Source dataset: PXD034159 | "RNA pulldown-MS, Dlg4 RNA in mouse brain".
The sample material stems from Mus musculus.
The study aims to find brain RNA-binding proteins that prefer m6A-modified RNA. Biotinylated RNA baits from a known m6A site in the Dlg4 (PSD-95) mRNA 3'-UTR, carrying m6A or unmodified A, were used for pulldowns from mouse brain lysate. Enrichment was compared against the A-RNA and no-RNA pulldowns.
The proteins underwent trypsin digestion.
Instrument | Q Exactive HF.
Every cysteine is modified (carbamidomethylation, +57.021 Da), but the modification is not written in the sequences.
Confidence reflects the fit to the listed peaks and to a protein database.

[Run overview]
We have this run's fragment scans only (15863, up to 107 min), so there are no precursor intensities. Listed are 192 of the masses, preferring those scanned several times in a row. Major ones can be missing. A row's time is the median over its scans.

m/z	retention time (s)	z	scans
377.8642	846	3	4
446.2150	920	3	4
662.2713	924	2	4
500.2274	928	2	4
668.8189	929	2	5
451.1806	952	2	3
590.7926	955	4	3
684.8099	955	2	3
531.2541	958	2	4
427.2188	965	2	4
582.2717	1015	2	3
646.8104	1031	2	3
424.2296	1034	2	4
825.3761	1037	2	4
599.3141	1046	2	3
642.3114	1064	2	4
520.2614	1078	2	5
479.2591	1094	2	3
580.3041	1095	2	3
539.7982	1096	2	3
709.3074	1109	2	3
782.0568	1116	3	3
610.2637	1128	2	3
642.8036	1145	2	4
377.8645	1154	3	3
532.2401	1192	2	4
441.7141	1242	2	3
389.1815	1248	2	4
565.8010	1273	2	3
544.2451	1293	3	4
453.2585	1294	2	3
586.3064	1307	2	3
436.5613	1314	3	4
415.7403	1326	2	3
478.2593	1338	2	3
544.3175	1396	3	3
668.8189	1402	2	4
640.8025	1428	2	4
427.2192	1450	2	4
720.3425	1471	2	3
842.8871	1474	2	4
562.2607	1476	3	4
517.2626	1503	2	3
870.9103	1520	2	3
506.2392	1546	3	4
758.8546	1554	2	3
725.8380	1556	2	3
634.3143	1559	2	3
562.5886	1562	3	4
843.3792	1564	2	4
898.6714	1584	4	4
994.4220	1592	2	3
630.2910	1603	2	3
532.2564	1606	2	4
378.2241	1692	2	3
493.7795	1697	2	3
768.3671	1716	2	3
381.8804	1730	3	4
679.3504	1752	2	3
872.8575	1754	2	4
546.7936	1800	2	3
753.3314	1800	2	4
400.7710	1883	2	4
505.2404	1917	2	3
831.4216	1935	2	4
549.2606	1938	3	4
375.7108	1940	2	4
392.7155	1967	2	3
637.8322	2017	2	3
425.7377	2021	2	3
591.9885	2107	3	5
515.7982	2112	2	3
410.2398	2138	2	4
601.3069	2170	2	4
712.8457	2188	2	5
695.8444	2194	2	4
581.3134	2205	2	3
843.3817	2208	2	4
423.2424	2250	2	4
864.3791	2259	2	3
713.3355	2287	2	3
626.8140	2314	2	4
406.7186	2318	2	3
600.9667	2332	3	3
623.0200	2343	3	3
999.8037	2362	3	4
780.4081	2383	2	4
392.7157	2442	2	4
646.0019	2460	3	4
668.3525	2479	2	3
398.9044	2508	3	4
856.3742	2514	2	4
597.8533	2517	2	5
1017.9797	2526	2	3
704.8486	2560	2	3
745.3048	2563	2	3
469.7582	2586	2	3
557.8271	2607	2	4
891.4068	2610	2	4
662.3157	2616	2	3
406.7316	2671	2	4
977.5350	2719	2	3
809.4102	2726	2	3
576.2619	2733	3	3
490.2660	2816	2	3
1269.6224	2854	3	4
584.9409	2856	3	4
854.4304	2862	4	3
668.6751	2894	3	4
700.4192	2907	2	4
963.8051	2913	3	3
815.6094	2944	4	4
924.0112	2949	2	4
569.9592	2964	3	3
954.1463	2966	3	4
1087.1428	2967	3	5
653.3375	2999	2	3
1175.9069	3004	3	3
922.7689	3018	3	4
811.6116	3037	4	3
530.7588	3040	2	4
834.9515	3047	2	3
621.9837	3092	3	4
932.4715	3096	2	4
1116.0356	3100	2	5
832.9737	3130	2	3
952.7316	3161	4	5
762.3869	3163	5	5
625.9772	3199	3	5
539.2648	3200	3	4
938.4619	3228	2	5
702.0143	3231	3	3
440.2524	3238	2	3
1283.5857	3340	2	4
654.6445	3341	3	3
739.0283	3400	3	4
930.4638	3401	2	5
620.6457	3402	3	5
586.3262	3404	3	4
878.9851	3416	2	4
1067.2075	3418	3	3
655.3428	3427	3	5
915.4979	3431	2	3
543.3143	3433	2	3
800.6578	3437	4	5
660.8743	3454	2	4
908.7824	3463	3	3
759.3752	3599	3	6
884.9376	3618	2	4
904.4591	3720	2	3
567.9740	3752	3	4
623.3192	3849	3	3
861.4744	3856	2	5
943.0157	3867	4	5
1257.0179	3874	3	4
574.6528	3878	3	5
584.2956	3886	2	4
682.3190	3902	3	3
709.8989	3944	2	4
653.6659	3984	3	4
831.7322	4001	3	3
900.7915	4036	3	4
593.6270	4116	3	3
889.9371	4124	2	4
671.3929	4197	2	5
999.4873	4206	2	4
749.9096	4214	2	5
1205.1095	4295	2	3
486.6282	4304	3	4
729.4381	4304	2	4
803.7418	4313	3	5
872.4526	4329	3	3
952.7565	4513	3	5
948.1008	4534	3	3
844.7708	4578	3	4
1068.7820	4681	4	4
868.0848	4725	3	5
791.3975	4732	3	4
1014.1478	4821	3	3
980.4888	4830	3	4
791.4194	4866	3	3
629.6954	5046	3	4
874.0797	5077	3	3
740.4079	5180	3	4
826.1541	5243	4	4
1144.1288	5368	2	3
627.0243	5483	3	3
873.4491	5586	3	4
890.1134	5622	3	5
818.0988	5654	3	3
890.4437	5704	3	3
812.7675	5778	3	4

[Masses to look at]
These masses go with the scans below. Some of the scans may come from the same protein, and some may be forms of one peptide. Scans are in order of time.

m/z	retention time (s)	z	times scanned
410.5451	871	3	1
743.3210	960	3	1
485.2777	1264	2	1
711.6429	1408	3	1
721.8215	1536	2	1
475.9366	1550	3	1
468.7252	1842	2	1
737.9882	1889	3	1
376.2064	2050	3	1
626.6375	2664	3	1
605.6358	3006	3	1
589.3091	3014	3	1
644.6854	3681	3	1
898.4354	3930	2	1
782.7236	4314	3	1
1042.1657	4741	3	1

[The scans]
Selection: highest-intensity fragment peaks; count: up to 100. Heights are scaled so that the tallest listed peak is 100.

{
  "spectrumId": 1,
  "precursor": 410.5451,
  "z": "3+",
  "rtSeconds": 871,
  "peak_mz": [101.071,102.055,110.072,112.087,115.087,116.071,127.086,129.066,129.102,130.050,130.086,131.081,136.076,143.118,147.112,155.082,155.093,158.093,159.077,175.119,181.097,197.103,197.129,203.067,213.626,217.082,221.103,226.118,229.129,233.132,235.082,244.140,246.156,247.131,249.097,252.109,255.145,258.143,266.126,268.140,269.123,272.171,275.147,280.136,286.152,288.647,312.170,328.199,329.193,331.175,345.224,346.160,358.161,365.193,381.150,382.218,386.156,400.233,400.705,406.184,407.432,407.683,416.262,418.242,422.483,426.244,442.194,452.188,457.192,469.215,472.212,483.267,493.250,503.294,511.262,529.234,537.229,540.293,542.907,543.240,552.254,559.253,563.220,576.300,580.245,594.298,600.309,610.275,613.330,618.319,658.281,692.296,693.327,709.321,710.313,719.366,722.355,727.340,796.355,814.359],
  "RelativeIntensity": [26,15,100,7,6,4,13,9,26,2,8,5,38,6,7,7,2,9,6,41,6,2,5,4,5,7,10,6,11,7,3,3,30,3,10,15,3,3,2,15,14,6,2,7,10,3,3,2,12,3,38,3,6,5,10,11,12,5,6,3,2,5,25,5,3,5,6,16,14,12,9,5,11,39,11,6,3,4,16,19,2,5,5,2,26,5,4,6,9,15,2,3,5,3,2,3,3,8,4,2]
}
Assignment: ERPQTDSAVAR
Confidence: 99%
Other possibilities: n/a
Peak labels:
101.07	Imm-Q
102.06	a1
112.09	Imm-R-NH3
158.09	y1-NH3
175.12	y1
229.13	y2-NH3
246.16	y2
247.13	b4-H2O(2+)
258.14	internal-SAV
268.14	b2-H2O
269.12	b2-NH3
286.15	b2
328.20	y3-NH3
345.22	y3
365.19	b3-H2O
382.22	internal-RPQ
416.26	y4
442.19	internal-PQTD
483.27	a4
493.25	b4-H2O
503.29	y5
511.26	b4
594.30	b5-H2O
600.31	y6-H2O
618.32	y6
709.32	b6-H2O
710.31	b6-NH3
719.37	y7
727.34	b6
796.36	b7-H2O

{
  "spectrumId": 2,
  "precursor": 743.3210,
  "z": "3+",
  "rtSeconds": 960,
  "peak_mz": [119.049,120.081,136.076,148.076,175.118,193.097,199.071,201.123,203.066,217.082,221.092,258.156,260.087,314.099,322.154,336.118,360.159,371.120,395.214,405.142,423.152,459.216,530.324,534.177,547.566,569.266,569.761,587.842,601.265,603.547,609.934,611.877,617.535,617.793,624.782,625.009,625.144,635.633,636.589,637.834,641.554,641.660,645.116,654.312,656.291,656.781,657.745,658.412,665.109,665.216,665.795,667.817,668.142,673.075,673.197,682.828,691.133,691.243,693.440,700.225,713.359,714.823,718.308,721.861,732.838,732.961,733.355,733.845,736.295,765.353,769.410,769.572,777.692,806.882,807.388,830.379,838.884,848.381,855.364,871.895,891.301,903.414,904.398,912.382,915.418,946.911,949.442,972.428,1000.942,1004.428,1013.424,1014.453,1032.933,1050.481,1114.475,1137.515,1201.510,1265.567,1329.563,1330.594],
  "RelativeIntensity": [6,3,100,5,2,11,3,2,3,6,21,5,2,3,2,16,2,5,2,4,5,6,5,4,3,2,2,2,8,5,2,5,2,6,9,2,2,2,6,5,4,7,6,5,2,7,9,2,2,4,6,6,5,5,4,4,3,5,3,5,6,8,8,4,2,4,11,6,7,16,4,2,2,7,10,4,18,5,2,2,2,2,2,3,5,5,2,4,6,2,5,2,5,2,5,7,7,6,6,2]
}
Assignment: YGDSEFTVQSTTGHCVHM[Oxidation]R
Confidence: 99%
Other possibilities: n/a
Peak labels:
120.08	Imm-F
136.08	Imm-Y
175.12	y1
193.10	a2
199.07	internal-SE-H2O
201.12	internal-TV
203.07	internal-DS
217.08	internal-SE
221.09	b2
258.16	y2-CH4SO
260.09	internal-GDS
322.15	y2
336.12	b3
395.21	y3-CH4SO
405.14	b4-H2O
423.15	b4
459.22	y3
534.18	b5-H2O
569.27	y10-CH4SO(2+)
601.27	y10(2+)
654.31	y5-CH4SO
656.29	y11-H2O(2+)
656.78	y11-NH3(2+)
682.83	y12-CH4SO(2+)
714.82	y12(2+)
718.31	y5
765.35	y13(2+)
806.88	y14-CH4SO(2+)
807.39	y14-CH4SO(2+) M+1
830.38	y14-NH3(2+)
838.88	y14(2+)
855.36	y6
903.41	y15(2+)
912.38	y7
946.91	y16(2+)
949.44	y8-CH4SO
972.43	y17-CH4SO(2+)
1000.94	y18-CH4SO(2+)
1004.43	y17(2+)
1013.42	y8
1032.93	y18(2+)
1050.48	y9-CH4SO
1114.48	b10
1137.52	y10-CH4SO
1201.51	y10
1265.57	y11-CH4SO
1329.56	y11

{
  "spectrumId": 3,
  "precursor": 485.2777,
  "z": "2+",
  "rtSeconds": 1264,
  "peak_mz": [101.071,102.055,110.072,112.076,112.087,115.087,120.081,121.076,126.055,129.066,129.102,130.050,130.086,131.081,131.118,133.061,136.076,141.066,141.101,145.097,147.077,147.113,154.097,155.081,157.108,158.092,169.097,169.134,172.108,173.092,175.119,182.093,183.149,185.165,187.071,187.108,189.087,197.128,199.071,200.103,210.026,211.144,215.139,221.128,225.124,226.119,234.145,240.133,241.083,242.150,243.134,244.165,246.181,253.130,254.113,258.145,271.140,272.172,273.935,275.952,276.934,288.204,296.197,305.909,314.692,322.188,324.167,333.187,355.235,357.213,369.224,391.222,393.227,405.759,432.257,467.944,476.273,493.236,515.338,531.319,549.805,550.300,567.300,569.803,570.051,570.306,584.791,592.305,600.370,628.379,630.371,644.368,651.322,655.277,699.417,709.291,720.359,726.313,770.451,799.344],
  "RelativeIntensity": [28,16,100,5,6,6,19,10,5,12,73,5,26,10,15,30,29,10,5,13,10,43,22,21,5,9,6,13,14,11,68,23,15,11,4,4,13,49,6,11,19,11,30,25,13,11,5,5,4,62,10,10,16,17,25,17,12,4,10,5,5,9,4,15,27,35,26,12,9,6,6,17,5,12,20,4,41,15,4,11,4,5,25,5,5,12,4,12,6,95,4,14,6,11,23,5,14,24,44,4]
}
Assignment: QAAAPVVSAR
Confidence: 99%
Other possibilities: n/a
Peak labels:
101.07	a1
112.09	Imm-R-NH3
157.11	y1-H2O
158.09	y1-NH3
172.11	a2
175.12	y1
182.09	b2-H2O
200.10	b2
240.13	internal-AAP
253.13	b3-H2O
254.11	b3-NH3
258.15	internal-VSA
271.14	b3
296.20	internal-PVV
314.69	y6(2+)
324.17	b4-H2O
333.19	y3
357.21	internal-VVSA
432.26	y4
476.27	parent-H2O(2+)
531.32	y5
628.38	y6
699.42	y7
770.45	y8

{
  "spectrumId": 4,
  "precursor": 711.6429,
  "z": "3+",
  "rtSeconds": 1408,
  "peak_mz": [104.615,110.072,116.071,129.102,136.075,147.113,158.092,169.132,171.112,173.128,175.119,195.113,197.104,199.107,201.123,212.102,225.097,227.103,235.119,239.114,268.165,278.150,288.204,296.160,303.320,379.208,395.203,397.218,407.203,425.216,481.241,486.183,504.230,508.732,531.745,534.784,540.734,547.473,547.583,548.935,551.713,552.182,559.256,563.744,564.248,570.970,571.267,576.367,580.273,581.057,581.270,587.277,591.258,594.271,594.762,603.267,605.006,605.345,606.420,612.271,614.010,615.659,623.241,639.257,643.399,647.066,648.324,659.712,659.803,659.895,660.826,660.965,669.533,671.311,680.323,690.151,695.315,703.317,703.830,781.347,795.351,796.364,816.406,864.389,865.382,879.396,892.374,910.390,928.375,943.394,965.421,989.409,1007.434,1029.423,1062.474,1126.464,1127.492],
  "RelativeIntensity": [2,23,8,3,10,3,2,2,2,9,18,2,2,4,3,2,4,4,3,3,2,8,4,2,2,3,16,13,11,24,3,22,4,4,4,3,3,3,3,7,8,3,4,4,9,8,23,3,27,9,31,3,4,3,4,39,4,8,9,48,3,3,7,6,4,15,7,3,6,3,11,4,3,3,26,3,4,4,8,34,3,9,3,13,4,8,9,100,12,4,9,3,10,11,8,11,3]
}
Assignment: SISHPESGDPPTM[Oxidation]AEGEGYR
Confidence: 99%
Other possibilities: n/a
Peak labels:
110.07	Imm-H
136.08	Imm-Y
158.09	y1-NH3
171.11	internal-PT-CO
173.13	a2
175.12	y1
195.11	internal-PP
197.10	internal-SH-CO
199.11	internal-PT
201.12	b2
225.10	internal-SH
227.10	internal-PE
235.12	internal-HP
278.15	internal-PPT-H2O
296.16	internal-PPT
395.20	y3
397.22	a4
407.20	b4-H2O
425.22	b4
486.18	internal-PESGD
504.23	b10(2+)
531.75	y10-CH4SO(2+)
563.74	y10(2+)
564.25	y5-NH3
580.27	y11-CH4SO(2+)
581.27	y5
594.27	b12-H2O(2+)
603.27	b12(2+)
612.27	y11(2+)
703.32	b14-H2O(2+)
781.35	y7
795.35	b8
864.39	y8-CH4SO
892.37	b9-H2O
910.39	b9
928.38	y8
1007.43	b10
1029.42	y9
1126.46	y10

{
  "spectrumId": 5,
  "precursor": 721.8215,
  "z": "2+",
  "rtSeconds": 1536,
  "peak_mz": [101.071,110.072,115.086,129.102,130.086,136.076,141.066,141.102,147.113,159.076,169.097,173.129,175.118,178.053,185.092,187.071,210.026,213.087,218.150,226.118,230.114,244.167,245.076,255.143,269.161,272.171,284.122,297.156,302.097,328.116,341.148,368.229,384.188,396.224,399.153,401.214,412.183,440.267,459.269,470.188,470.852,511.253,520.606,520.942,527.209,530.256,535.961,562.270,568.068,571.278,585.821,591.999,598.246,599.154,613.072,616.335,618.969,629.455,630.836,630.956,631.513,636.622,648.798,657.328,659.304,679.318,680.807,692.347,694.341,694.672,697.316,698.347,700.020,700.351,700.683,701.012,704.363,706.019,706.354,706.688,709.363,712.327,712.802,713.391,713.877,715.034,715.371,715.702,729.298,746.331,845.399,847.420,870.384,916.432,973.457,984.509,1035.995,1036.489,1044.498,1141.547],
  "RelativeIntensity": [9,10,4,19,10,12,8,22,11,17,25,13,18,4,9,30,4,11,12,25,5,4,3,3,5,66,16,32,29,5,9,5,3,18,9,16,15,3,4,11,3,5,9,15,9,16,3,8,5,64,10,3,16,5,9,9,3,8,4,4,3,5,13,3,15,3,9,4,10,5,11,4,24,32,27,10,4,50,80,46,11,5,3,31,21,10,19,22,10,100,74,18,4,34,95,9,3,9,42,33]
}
Assignment: GEDPAGAVSEEEPR
Confidence: 99%
Other possibilities: n/a
Peak labels:
141.10	internal-PA-CO
159.08	a2
169.10	internal-PA
175.12	y1
185.09	internal-DP-CO
187.07	b2
213.09	internal-DP
226.12	internal-PAG
245.08	internal-ED
255.14	y2-NH3
272.17	y2
284.12	internal-DPA
297.16	internal-PAGA
302.10	b3
341.15	internal-DPAG
384.19	y3-NH3
396.22	internal-PAGAV
399.15	b4
401.21	y3
470.19	b5
527.21	b6
530.26	y4
562.27	y11-H2O(2+)
571.28	y11(2+)
598.25	b7
659.30	y5
697.32	b8
729.30	y6-NH3
746.33	y6
845.40	y7
916.43	y8
973.46	y9
1044.50	y10
1141.55	y11

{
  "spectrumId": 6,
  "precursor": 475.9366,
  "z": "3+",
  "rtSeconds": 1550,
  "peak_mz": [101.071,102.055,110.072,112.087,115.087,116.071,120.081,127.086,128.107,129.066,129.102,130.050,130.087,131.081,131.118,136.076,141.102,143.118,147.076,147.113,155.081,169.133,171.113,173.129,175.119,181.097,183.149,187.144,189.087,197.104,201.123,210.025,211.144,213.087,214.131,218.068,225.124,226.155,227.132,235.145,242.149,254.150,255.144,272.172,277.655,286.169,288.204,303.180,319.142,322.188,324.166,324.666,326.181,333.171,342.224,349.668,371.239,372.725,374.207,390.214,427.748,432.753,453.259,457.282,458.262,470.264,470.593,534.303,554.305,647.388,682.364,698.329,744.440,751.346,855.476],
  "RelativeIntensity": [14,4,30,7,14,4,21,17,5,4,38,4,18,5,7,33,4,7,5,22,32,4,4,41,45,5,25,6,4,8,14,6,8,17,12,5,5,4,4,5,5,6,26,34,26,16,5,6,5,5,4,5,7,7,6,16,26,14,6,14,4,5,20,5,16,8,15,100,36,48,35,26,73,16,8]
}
Assignment: GRKPDQPLYVPR
Confidence: 99%
Other possibilities: n/a
Peak labels:
101.07	Imm-Q
112.09	Imm-R-NH3
136.08	Imm-Y
175.12	y1
183.15	internal-PL-CO
197.10	b2-NH3
211.14	internal-PL
213.09	internal-PD
214.13	b2
226.16	internal-KP
255.14	y2-NH3
272.17	y2
277.66	b5(2+)
333.17	b6-NH3(2+)
342.22	b3
371.24	y3
372.73	y6(2+)
374.21	internal-PLY
390.21	b7(2+)
470.26	parent-NH3(3+)
534.30	y4
554.31	b5
647.39	y5
682.36	b6
744.44	y6
855.48	y7-NH3

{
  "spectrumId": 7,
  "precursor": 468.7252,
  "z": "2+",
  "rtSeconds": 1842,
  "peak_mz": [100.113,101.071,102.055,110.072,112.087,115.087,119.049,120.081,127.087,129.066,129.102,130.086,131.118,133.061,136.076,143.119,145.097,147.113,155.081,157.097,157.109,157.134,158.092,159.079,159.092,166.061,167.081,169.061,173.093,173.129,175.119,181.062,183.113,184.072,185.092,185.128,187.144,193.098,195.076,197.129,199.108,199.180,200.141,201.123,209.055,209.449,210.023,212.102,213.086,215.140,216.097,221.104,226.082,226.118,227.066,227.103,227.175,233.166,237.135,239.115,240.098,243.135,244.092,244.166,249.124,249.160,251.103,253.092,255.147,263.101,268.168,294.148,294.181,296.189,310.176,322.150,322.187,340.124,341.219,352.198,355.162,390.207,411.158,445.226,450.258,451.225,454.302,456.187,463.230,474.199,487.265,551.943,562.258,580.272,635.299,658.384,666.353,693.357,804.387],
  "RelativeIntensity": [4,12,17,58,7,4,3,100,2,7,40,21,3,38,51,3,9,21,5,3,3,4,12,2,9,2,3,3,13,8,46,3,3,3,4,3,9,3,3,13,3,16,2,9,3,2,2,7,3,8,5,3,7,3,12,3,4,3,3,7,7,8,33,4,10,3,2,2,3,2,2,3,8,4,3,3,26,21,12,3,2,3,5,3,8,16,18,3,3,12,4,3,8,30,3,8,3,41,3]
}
Assignment: DQLEEFR
Confidence: 99%
Other possibilities: n/a
Peak labels:
101.07	Imm-Q
102.06	Imm-E
112.09	Imm-R-NH3
120.08	Imm-F
157.11	y1-H2O
158.09	y1-NH3
175.12	y1
216.10	a2
226.08	b2-H2O
227.07	b2-NH3
244.09	b2
322.19	y2
451.23	y3
562.26	y4-H2O
580.27	y4
693.36	y5
804.39	y6-NH3

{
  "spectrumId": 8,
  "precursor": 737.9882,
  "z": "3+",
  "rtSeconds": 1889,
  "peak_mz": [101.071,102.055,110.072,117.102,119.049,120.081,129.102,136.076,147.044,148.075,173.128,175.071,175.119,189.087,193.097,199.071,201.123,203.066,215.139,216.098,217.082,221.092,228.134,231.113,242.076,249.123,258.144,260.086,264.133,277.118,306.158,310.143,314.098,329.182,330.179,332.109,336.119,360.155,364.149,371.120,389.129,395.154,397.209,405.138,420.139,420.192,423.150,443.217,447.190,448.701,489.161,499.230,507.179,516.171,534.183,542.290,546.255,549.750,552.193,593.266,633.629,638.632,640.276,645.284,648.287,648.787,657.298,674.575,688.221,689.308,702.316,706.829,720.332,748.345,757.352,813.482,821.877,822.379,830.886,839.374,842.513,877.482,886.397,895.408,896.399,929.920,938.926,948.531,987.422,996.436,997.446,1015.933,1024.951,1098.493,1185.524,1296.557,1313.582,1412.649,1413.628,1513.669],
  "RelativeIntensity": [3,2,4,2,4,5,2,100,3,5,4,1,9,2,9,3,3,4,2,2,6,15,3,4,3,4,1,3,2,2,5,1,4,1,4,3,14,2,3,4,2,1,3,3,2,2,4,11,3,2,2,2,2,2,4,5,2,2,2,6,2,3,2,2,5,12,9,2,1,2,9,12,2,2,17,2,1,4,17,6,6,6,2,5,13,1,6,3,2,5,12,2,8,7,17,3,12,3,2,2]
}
Compared with scan 2, the neutral mass is about 16.00 Da lighter. Shared peaks include scan 2's b2, b3, b4 and y1. Shifted by that mass: scan 2's y2 to 306.16, y3 to 443.22, y5 to 702.32, y6 to 839.37, y7 to 896.40.
Assignment: YGDSEFTVQSTTGHCVHMR
Confidence: 99%
Other possibilities: n/a
Peak labels:
101.07	Imm-Q
102.06	Imm-E
110.07	Imm-H
120.08	Imm-F
136.08	Imm-Y
173.13	internal-TV-CO
175.07	internal-DS-CO
175.12	y1
189.09	internal-ST
193.10	a2
199.07	internal-SE-H2O
201.12	internal-TV
203.07	internal-DS
216.10	internal-QS
217.08	internal-SE
221.09	b2
228.13	internal-VQ
231.11	internal-FT-H2O
242.08	internal-GDS-H2O
249.12	internal-FT
260.09	internal-GDS
277.12	internal-EF
306.16	y2
314.10	internal-DSE-H2O
329.18	internal-TVQ
332.11	internal-DSE
336.12	b3
364.15	internal-SEF
389.13	internal-GDSE
395.15	a4
405.14	b4-H2O
420.19	y6(2+)
423.15	b4
443.22	y3
448.70	y7(2+)
499.23	y8(2+)
534.18	b5-H2O
542.29	y4
549.75	y9(2+)
552.19	b5
593.27	y10(2+)
648.29	y11-H2O(2+)
648.79	y11-NH3(2+)
657.30	y11(2+)
702.32	y5
706.83	y12(2+)
748.35	y13-H2O(2+)
757.35	y13(2+)
821.88	y14-H2O(2+)
822.38	y14-NH3(2+)
830.89	y14(2+)
839.37	y6
886.40	y15-H2O(2+)
895.41	y15(2+)
896.40	y7
929.92	y16-H2O(2+)
938.93	y16(2+)
996.44	y17(2+)
997.45	y8
1024.95	y18(2+)
1098.49	y9
1185.52	y10
1296.56	y11-NH3
1313.58	y11
1412.65	y12

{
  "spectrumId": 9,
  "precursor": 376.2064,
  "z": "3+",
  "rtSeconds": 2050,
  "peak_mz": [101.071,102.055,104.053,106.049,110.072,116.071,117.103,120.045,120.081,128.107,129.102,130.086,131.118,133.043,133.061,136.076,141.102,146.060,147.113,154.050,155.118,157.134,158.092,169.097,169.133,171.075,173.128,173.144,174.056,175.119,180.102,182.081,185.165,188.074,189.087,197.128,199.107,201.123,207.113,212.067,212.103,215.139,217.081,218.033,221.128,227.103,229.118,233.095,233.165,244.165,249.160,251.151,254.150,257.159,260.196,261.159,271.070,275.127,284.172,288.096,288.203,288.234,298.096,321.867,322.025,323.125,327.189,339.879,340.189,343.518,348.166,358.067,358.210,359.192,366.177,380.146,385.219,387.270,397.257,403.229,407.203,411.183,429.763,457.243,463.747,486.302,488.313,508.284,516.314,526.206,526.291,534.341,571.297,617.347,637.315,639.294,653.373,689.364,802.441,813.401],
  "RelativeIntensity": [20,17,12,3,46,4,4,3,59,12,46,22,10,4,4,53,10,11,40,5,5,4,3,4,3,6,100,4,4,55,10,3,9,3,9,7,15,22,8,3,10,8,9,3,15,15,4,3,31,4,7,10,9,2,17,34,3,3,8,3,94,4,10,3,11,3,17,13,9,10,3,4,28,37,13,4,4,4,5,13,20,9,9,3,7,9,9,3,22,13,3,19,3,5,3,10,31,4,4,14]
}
Assignment: TVICHLDIR
Confidence: 99%
Other possibilities: n/a
Peak labels:
110.07	Imm-H
133.04	Imm-C(cam)
158.09	y1-NH3
173.13	a2
175.12	y1
201.12	b2
288.20	y2
327.19	y5(2+)
366.18	internal-HLD
385.22	y3-H2O
403.23	y3
407.20	y6(2+)
411.18	internal-ICH
463.75	y7(2+)
516.31	y4
526.21	internal-CHLD
653.37	y5
813.40	y6

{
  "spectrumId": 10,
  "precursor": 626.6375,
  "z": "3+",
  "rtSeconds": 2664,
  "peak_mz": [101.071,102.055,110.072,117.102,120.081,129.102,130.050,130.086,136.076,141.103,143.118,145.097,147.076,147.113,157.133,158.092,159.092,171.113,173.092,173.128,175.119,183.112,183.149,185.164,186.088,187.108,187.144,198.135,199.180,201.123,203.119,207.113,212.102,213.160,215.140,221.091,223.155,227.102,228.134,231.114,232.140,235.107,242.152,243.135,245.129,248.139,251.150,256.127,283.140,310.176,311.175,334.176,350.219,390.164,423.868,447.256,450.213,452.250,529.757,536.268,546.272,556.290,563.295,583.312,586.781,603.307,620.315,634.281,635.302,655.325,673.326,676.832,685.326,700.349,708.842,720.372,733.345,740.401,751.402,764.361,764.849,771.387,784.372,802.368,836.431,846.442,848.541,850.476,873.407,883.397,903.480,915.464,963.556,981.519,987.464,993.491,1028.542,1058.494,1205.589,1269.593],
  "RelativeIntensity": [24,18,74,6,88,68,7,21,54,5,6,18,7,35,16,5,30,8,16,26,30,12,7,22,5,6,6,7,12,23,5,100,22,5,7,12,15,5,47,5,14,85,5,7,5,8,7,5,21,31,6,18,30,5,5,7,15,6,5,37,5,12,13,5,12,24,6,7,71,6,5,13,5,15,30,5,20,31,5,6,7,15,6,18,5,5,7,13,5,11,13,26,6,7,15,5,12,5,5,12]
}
Assignment: SFVQFPNASEAHLAM[Oxidation]GR
Confidence: 99%
Other possibilities: n/a
Peak labels:
101.07	Imm-Q
102.06	Imm-E
110.07	Imm-H
120.08	Imm-F
158.09	y1-NH3
175.12	y1
207.11	a2
232.14	y2
235.11	b2
283.14	internal-PNA
334.18	b3
450.21	y4
529.76	y10(2+)
546.27	y5-NH3
563.30	y5
586.78	y11(2+)
603.31	y12-CH4SO(2+)
635.30	y12(2+)
676.83	y13-CH4SO(2+)
700.35	y6
708.84	y13(2+)
764.36	y14-NH3(2+)
771.39	y7
836.43	y8-CH4SO
883.40	y8-NH3
987.46	y9
1058.49	y10
1269.59	y12

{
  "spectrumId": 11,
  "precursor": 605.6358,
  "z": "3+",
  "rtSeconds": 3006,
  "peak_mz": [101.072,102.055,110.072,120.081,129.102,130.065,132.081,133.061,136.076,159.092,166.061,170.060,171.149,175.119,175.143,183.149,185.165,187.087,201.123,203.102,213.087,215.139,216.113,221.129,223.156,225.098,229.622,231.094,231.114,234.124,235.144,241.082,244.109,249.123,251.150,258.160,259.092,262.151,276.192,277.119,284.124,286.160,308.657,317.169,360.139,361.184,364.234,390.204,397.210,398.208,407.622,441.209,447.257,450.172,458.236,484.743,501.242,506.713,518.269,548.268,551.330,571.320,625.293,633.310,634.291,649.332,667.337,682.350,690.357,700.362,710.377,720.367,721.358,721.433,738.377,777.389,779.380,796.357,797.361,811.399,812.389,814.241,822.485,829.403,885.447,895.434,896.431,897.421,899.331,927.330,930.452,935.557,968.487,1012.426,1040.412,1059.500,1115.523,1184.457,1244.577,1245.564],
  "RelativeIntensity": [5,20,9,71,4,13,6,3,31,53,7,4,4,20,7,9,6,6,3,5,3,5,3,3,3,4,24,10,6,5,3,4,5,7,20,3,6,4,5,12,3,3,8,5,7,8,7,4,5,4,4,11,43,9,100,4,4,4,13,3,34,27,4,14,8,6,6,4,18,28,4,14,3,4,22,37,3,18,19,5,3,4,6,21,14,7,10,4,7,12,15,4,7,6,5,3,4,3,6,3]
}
Assignment: IHLDTSAFTEELPGER
Confidence: 99%
Other possibilities: n/a
Peak labels:
102.06	Imm-E
110.07	Imm-H
120.08	Imm-F
175.12	y1
221.13	internal-FT-CO
223.16	a2
229.62	y4(2+)
231.11	internal-FT-H2O
241.08	internal-EE-H2O
249.12	internal-FT
251.15	b2
259.09	internal-EE
284.12	internal-PGE
286.16	y5(2+)
360.14	internal-TEE
361.18	y3
364.23	b3
397.21	internal-ELPG
441.21	y4-NH3
458.24	y4
484.74	b9-H2O(2+)
571.32	y5
649.33	b6-H2O
667.34	b6
682.35	y6-H2O
700.36	y6
720.37	b7-H2O
738.38	b7
811.40	y7-H2O
829.40	y7
885.45	b8
930.45	y8
968.49	b9-H2O
1059.50	y9-H2O
1244.58	b11

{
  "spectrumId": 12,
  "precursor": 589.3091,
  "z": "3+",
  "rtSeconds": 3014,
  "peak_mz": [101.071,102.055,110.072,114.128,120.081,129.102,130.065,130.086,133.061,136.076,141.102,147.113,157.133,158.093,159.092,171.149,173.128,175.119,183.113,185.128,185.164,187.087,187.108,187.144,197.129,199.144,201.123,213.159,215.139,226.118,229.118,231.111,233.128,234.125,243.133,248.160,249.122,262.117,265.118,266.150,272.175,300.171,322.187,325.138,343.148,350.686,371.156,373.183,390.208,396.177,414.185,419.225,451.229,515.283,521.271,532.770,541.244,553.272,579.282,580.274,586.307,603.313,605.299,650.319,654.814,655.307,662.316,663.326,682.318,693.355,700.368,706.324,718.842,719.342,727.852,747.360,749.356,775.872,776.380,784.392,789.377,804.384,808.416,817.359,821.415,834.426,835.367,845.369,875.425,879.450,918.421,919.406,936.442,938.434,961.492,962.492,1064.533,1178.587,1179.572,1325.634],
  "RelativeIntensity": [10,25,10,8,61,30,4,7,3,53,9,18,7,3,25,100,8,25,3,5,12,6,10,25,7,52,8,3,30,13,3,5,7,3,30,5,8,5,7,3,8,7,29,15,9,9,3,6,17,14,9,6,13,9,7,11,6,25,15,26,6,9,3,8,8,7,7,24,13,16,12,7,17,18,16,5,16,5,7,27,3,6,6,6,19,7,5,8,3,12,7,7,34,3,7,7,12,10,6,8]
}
Compared with scan 7, the neutral mass is about 829.47 Da heavier. Shared peaks include scan 7's y1, y2, y3, y4 and y5.
Assignment: VVIEFNKDQLEEFR
Confidence: 99%
Other possibilities: n/a
Peak labels:
101.07	Imm-Q
102.06	Imm-E
120.08	Imm-F
158.09	y1-NH3
171.15	a2
175.12	y1
185.16	internal-VI-CO
199.14	b2
213.16	internal-VI
215.14	internal-IE-CO
226.12	y3(2+)
234.13	internal-FN-CO
243.13	internal-IE
262.12	internal-FN
322.19	y2
451.23	y3
532.77	y8(2+)
580.27	y4
654.81	y10-NH3(2+)
663.33	y10(2+)
693.36	y5
718.84	y11-H2O(2+)
719.34	y11-NH3(2+)
727.85	y11(2+)
775.87	y12-NH3(2+)
776.38	y12-NH3(2+) M+1
784.39	y12(2+)
804.38	y6-NH3
821.42	y6
918.42	y7-H2O
919.41	y7-NH3
936.44	y7
1064.53	y8
1178.59	y9
1325.63	y10

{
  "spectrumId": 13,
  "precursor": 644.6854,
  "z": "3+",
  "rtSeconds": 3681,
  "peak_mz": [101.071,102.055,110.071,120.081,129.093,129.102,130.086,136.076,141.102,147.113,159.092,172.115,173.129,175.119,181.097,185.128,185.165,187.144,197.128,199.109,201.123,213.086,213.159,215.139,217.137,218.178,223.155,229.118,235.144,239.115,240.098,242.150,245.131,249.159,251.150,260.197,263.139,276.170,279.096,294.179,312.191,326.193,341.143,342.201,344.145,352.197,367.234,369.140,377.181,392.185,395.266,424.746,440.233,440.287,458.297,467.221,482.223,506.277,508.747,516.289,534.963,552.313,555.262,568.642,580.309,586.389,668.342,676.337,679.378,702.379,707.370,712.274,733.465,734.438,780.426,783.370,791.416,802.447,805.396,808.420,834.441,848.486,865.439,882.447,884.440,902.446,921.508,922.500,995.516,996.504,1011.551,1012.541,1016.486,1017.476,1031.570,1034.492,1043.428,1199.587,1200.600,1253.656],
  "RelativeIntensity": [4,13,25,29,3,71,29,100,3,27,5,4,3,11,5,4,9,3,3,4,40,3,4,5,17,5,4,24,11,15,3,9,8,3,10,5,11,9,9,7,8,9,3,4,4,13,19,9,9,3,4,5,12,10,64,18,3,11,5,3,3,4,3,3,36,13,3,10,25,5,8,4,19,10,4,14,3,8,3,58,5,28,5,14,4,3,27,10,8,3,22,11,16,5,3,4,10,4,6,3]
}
Assignment: DLTHLVEIYDFKPTLK
Confidence: 99%
Other possibilities: n/a
Peak labels:
102.06	Imm-E
110.07	Imm-H
120.08	Imm-F
129.10	y1-H2O
130.09	y1-NH3
136.08	Imm-Y
147.11	y1
181.10	internal-PT-H2O
185.17	internal-LV-CO
187.14	internal-LT-CO
197.13	internal-LT-H2O
199.11	internal-PT
201.12	a2
213.16	internal-LV
215.14	internal-LT
223.16	internal-HL-CO
229.12	b2
239.12	internal-TH
251.15	internal-HL
260.20	y2
276.17	internal-FK
279.10	internal-YD
294.18	internal-PTL-H2O
312.19	internal-PTL
342.20	internal-LVE
352.20	internal-LTH
367.23	y6(2+)
424.75	y7(2+)
440.29	y4-H2O
458.30	y4
467.22	b4
506.28	y8(2+)
552.31	a5
580.31	b5
586.39	y5
679.38	b6
733.47	y6
780.43	a7
808.42	b7
848.49	y7
921.51	b8
1011.55	y8
1199.59	b10

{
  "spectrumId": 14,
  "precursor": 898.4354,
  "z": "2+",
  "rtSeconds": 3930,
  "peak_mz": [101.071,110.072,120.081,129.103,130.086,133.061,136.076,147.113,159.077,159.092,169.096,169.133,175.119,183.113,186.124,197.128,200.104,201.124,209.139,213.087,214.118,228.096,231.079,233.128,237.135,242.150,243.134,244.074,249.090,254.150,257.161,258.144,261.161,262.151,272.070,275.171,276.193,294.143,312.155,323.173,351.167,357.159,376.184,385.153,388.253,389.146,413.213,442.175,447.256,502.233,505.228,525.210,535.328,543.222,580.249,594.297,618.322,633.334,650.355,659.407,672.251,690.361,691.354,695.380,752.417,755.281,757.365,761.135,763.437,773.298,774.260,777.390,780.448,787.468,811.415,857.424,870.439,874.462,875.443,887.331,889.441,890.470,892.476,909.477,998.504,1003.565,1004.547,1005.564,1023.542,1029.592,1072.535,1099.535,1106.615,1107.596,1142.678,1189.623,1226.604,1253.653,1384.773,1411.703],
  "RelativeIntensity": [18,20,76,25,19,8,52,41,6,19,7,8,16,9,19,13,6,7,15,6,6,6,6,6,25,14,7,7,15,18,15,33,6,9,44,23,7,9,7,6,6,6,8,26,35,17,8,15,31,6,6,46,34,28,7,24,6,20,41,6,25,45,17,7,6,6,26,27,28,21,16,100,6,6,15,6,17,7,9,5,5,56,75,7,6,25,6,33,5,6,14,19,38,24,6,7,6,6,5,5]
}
Assignment: [Gln->pyro-Glu]-QCIGTM[Oxidation]TIEIDFLQK
Confidence: 99%
Other possibilities: n/a
Peak labels:
101.07	Imm-Q
120.08	Imm-F
129.10	y1-H2O
130.09	y1-NH3
147.11	y1
159.08	internal-GT
231.08	internal-TM[Oxidation]-H2O
242.15	internal-LQ
243.13	internal-IE
244.07	a2
249.09	internal-TM[Oxidation]
257.16	y2-H2O
258.14	y2-NH3
261.16	internal-FL
272.07	b2
275.17	y2
357.16	a3
376.18	internal-IDF
385.15	b3
388.25	y3
442.18	b4
505.23	internal-EIDF
525.21	b5-H2O
535.33	y4
543.22	b5
618.32	y10-H2O(2+)
633.33	y5-NH3
650.36	y5
672.25	b6-H2O
763.44	y6
773.30	b7-H2O
874.46	y7-H2O
875.44	y7-NH3
889.44	parent-H2O(2+)
892.48	y7
1005.56	y8
1106.62	y9
1253.65	y10
1411.70	y12

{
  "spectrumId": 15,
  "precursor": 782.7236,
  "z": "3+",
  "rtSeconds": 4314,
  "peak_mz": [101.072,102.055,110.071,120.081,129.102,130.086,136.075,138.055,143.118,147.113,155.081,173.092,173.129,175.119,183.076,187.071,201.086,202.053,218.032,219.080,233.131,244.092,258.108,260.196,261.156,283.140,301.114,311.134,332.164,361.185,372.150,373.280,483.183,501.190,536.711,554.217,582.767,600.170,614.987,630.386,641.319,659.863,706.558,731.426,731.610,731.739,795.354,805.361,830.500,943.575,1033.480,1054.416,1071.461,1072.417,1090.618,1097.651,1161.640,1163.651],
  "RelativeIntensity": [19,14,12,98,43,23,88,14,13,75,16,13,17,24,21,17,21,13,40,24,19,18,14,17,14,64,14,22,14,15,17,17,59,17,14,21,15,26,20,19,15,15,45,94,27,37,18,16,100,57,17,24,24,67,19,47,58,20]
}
Assignment: EAGAGDAEADQGIAM[Oxidation]LVTQELLK
Confidence: 99%
Other possibilities: n/a
Peak labels:
101.07	Imm-Q
102.06	a1
129.10	y1-H2O
130.09	y1-NH3
147.11	y1
173.09	a2
183.08	b2-H2O
187.07	internal-DA
201.09	b2
219.08	internal-AM[Oxidation]
244.09	internal-DQ
258.11	b3
260.20	y2
301.11	internal-DQG
311.13	b4-H2O
332.16	internal-IAM[Oxidation]
372.15	internal-ADQG
373.28	y3
483.18	b6-H2O
501.19	b6
554.22	b7-H2O
630.39	y5
731.43	y6
830.50	y7
943.58	y8
1054.42	b12-H2O
1072.42	b12
1090.62	y9
1097.65	y10-CH4SO
1161.64	y10

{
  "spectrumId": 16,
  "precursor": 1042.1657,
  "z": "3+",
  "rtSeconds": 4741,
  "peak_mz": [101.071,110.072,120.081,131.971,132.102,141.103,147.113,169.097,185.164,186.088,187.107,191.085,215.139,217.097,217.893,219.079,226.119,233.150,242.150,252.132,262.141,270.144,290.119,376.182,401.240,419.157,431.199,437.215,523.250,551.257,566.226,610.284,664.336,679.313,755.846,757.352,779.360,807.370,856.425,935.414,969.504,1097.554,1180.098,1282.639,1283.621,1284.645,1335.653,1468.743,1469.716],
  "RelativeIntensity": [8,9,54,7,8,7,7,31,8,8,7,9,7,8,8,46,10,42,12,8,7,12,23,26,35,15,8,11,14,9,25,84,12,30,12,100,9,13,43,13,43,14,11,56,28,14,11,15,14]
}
Assignment: M[Oxidation]AAEFIQQFNNQAFSVGQQLVFSFNDK
Confidence: 99%
Other possibilities: n/a
Peak labels:
101.07	Imm-Q
120.08	Imm-F
147.11	y1
169.10	internal-SV-H2O
186.09	internal-GQ
187.11	internal-SV
191.09	a2
219.08	b2
226.12	b3-CH4SO
242.15	internal-IQ
262.14	y2
290.12	b3
376.18	y3
419.16	b4
523.25	y4
566.23	b5
610.28	y5
679.31	b6
757.35	y6
807.37	b7
856.43	y7
935.41	b8
969.50	y8
1097.55	y9
1282.64	y11
1468.74	y13

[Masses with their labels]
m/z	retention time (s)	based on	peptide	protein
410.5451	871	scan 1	ERPQTDSAVAR	R3hcc1
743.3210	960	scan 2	YGDSEFTVQSTTGHCVHM[Oxidation]R	Hnrnpf
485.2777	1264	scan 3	QAAAPVVSAR	Wdr7
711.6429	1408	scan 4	SISHPESGDPPTM[Oxidation]AEGEGYR	Acot11
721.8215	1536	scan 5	GEDPAGAVSEEEPR	R3hcc1
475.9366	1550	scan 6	GRKPDQPLYVPR	R3hcc1
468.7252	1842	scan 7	DQLEEFR	Myl6b
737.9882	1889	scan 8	YGDSEFTVQSTTGHCVHMR	Hnrnpf
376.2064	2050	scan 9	TVICHLDIR	R3hcc1
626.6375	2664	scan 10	SFVQFPNASEAHLAM[Oxidation]GR	Adarb1
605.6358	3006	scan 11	IHLDTSAFTEELPGER	R3hcc1
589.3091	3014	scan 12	VVIEFNKDQLEEFR	Myl6b
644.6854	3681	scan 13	DLTHLVEIYDFKPTLK	R3hcc1
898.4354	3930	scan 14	[Gln->pyro-Glu]-QCIGTM[Oxidation]TIEIDFLQK	Nsf
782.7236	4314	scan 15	EAGAGDAEADQGIAM[Oxidation]LVTQELLK	R3hcc1
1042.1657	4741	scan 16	M[Oxidation]AAEFIQQFNNQAFSVGQQLVFSFNDK	Nsf

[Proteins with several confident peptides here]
- Scans 1, 5, 6, 9, 11, 13 and 15: 7 peptides of R3H and coiled-coil domain-containing protein 1 (R3hcc1, Q8BSI6). These scans cover residues 75-83, 130-141, 159-195, 346-377 and 452-462 of its 488 residues.
- Scans 7 and 12: 2 peptides of Myosin light chain 6B (Myl6b, Q8CI43). These scans cover residues 56-69 of its 207 residues.
- Scans 14 and 16: 2 peptides of Vesicle-fusing ATPase (Nsf, P46460). These scans cover residues 90-104 and 117-143 of its 744 residues.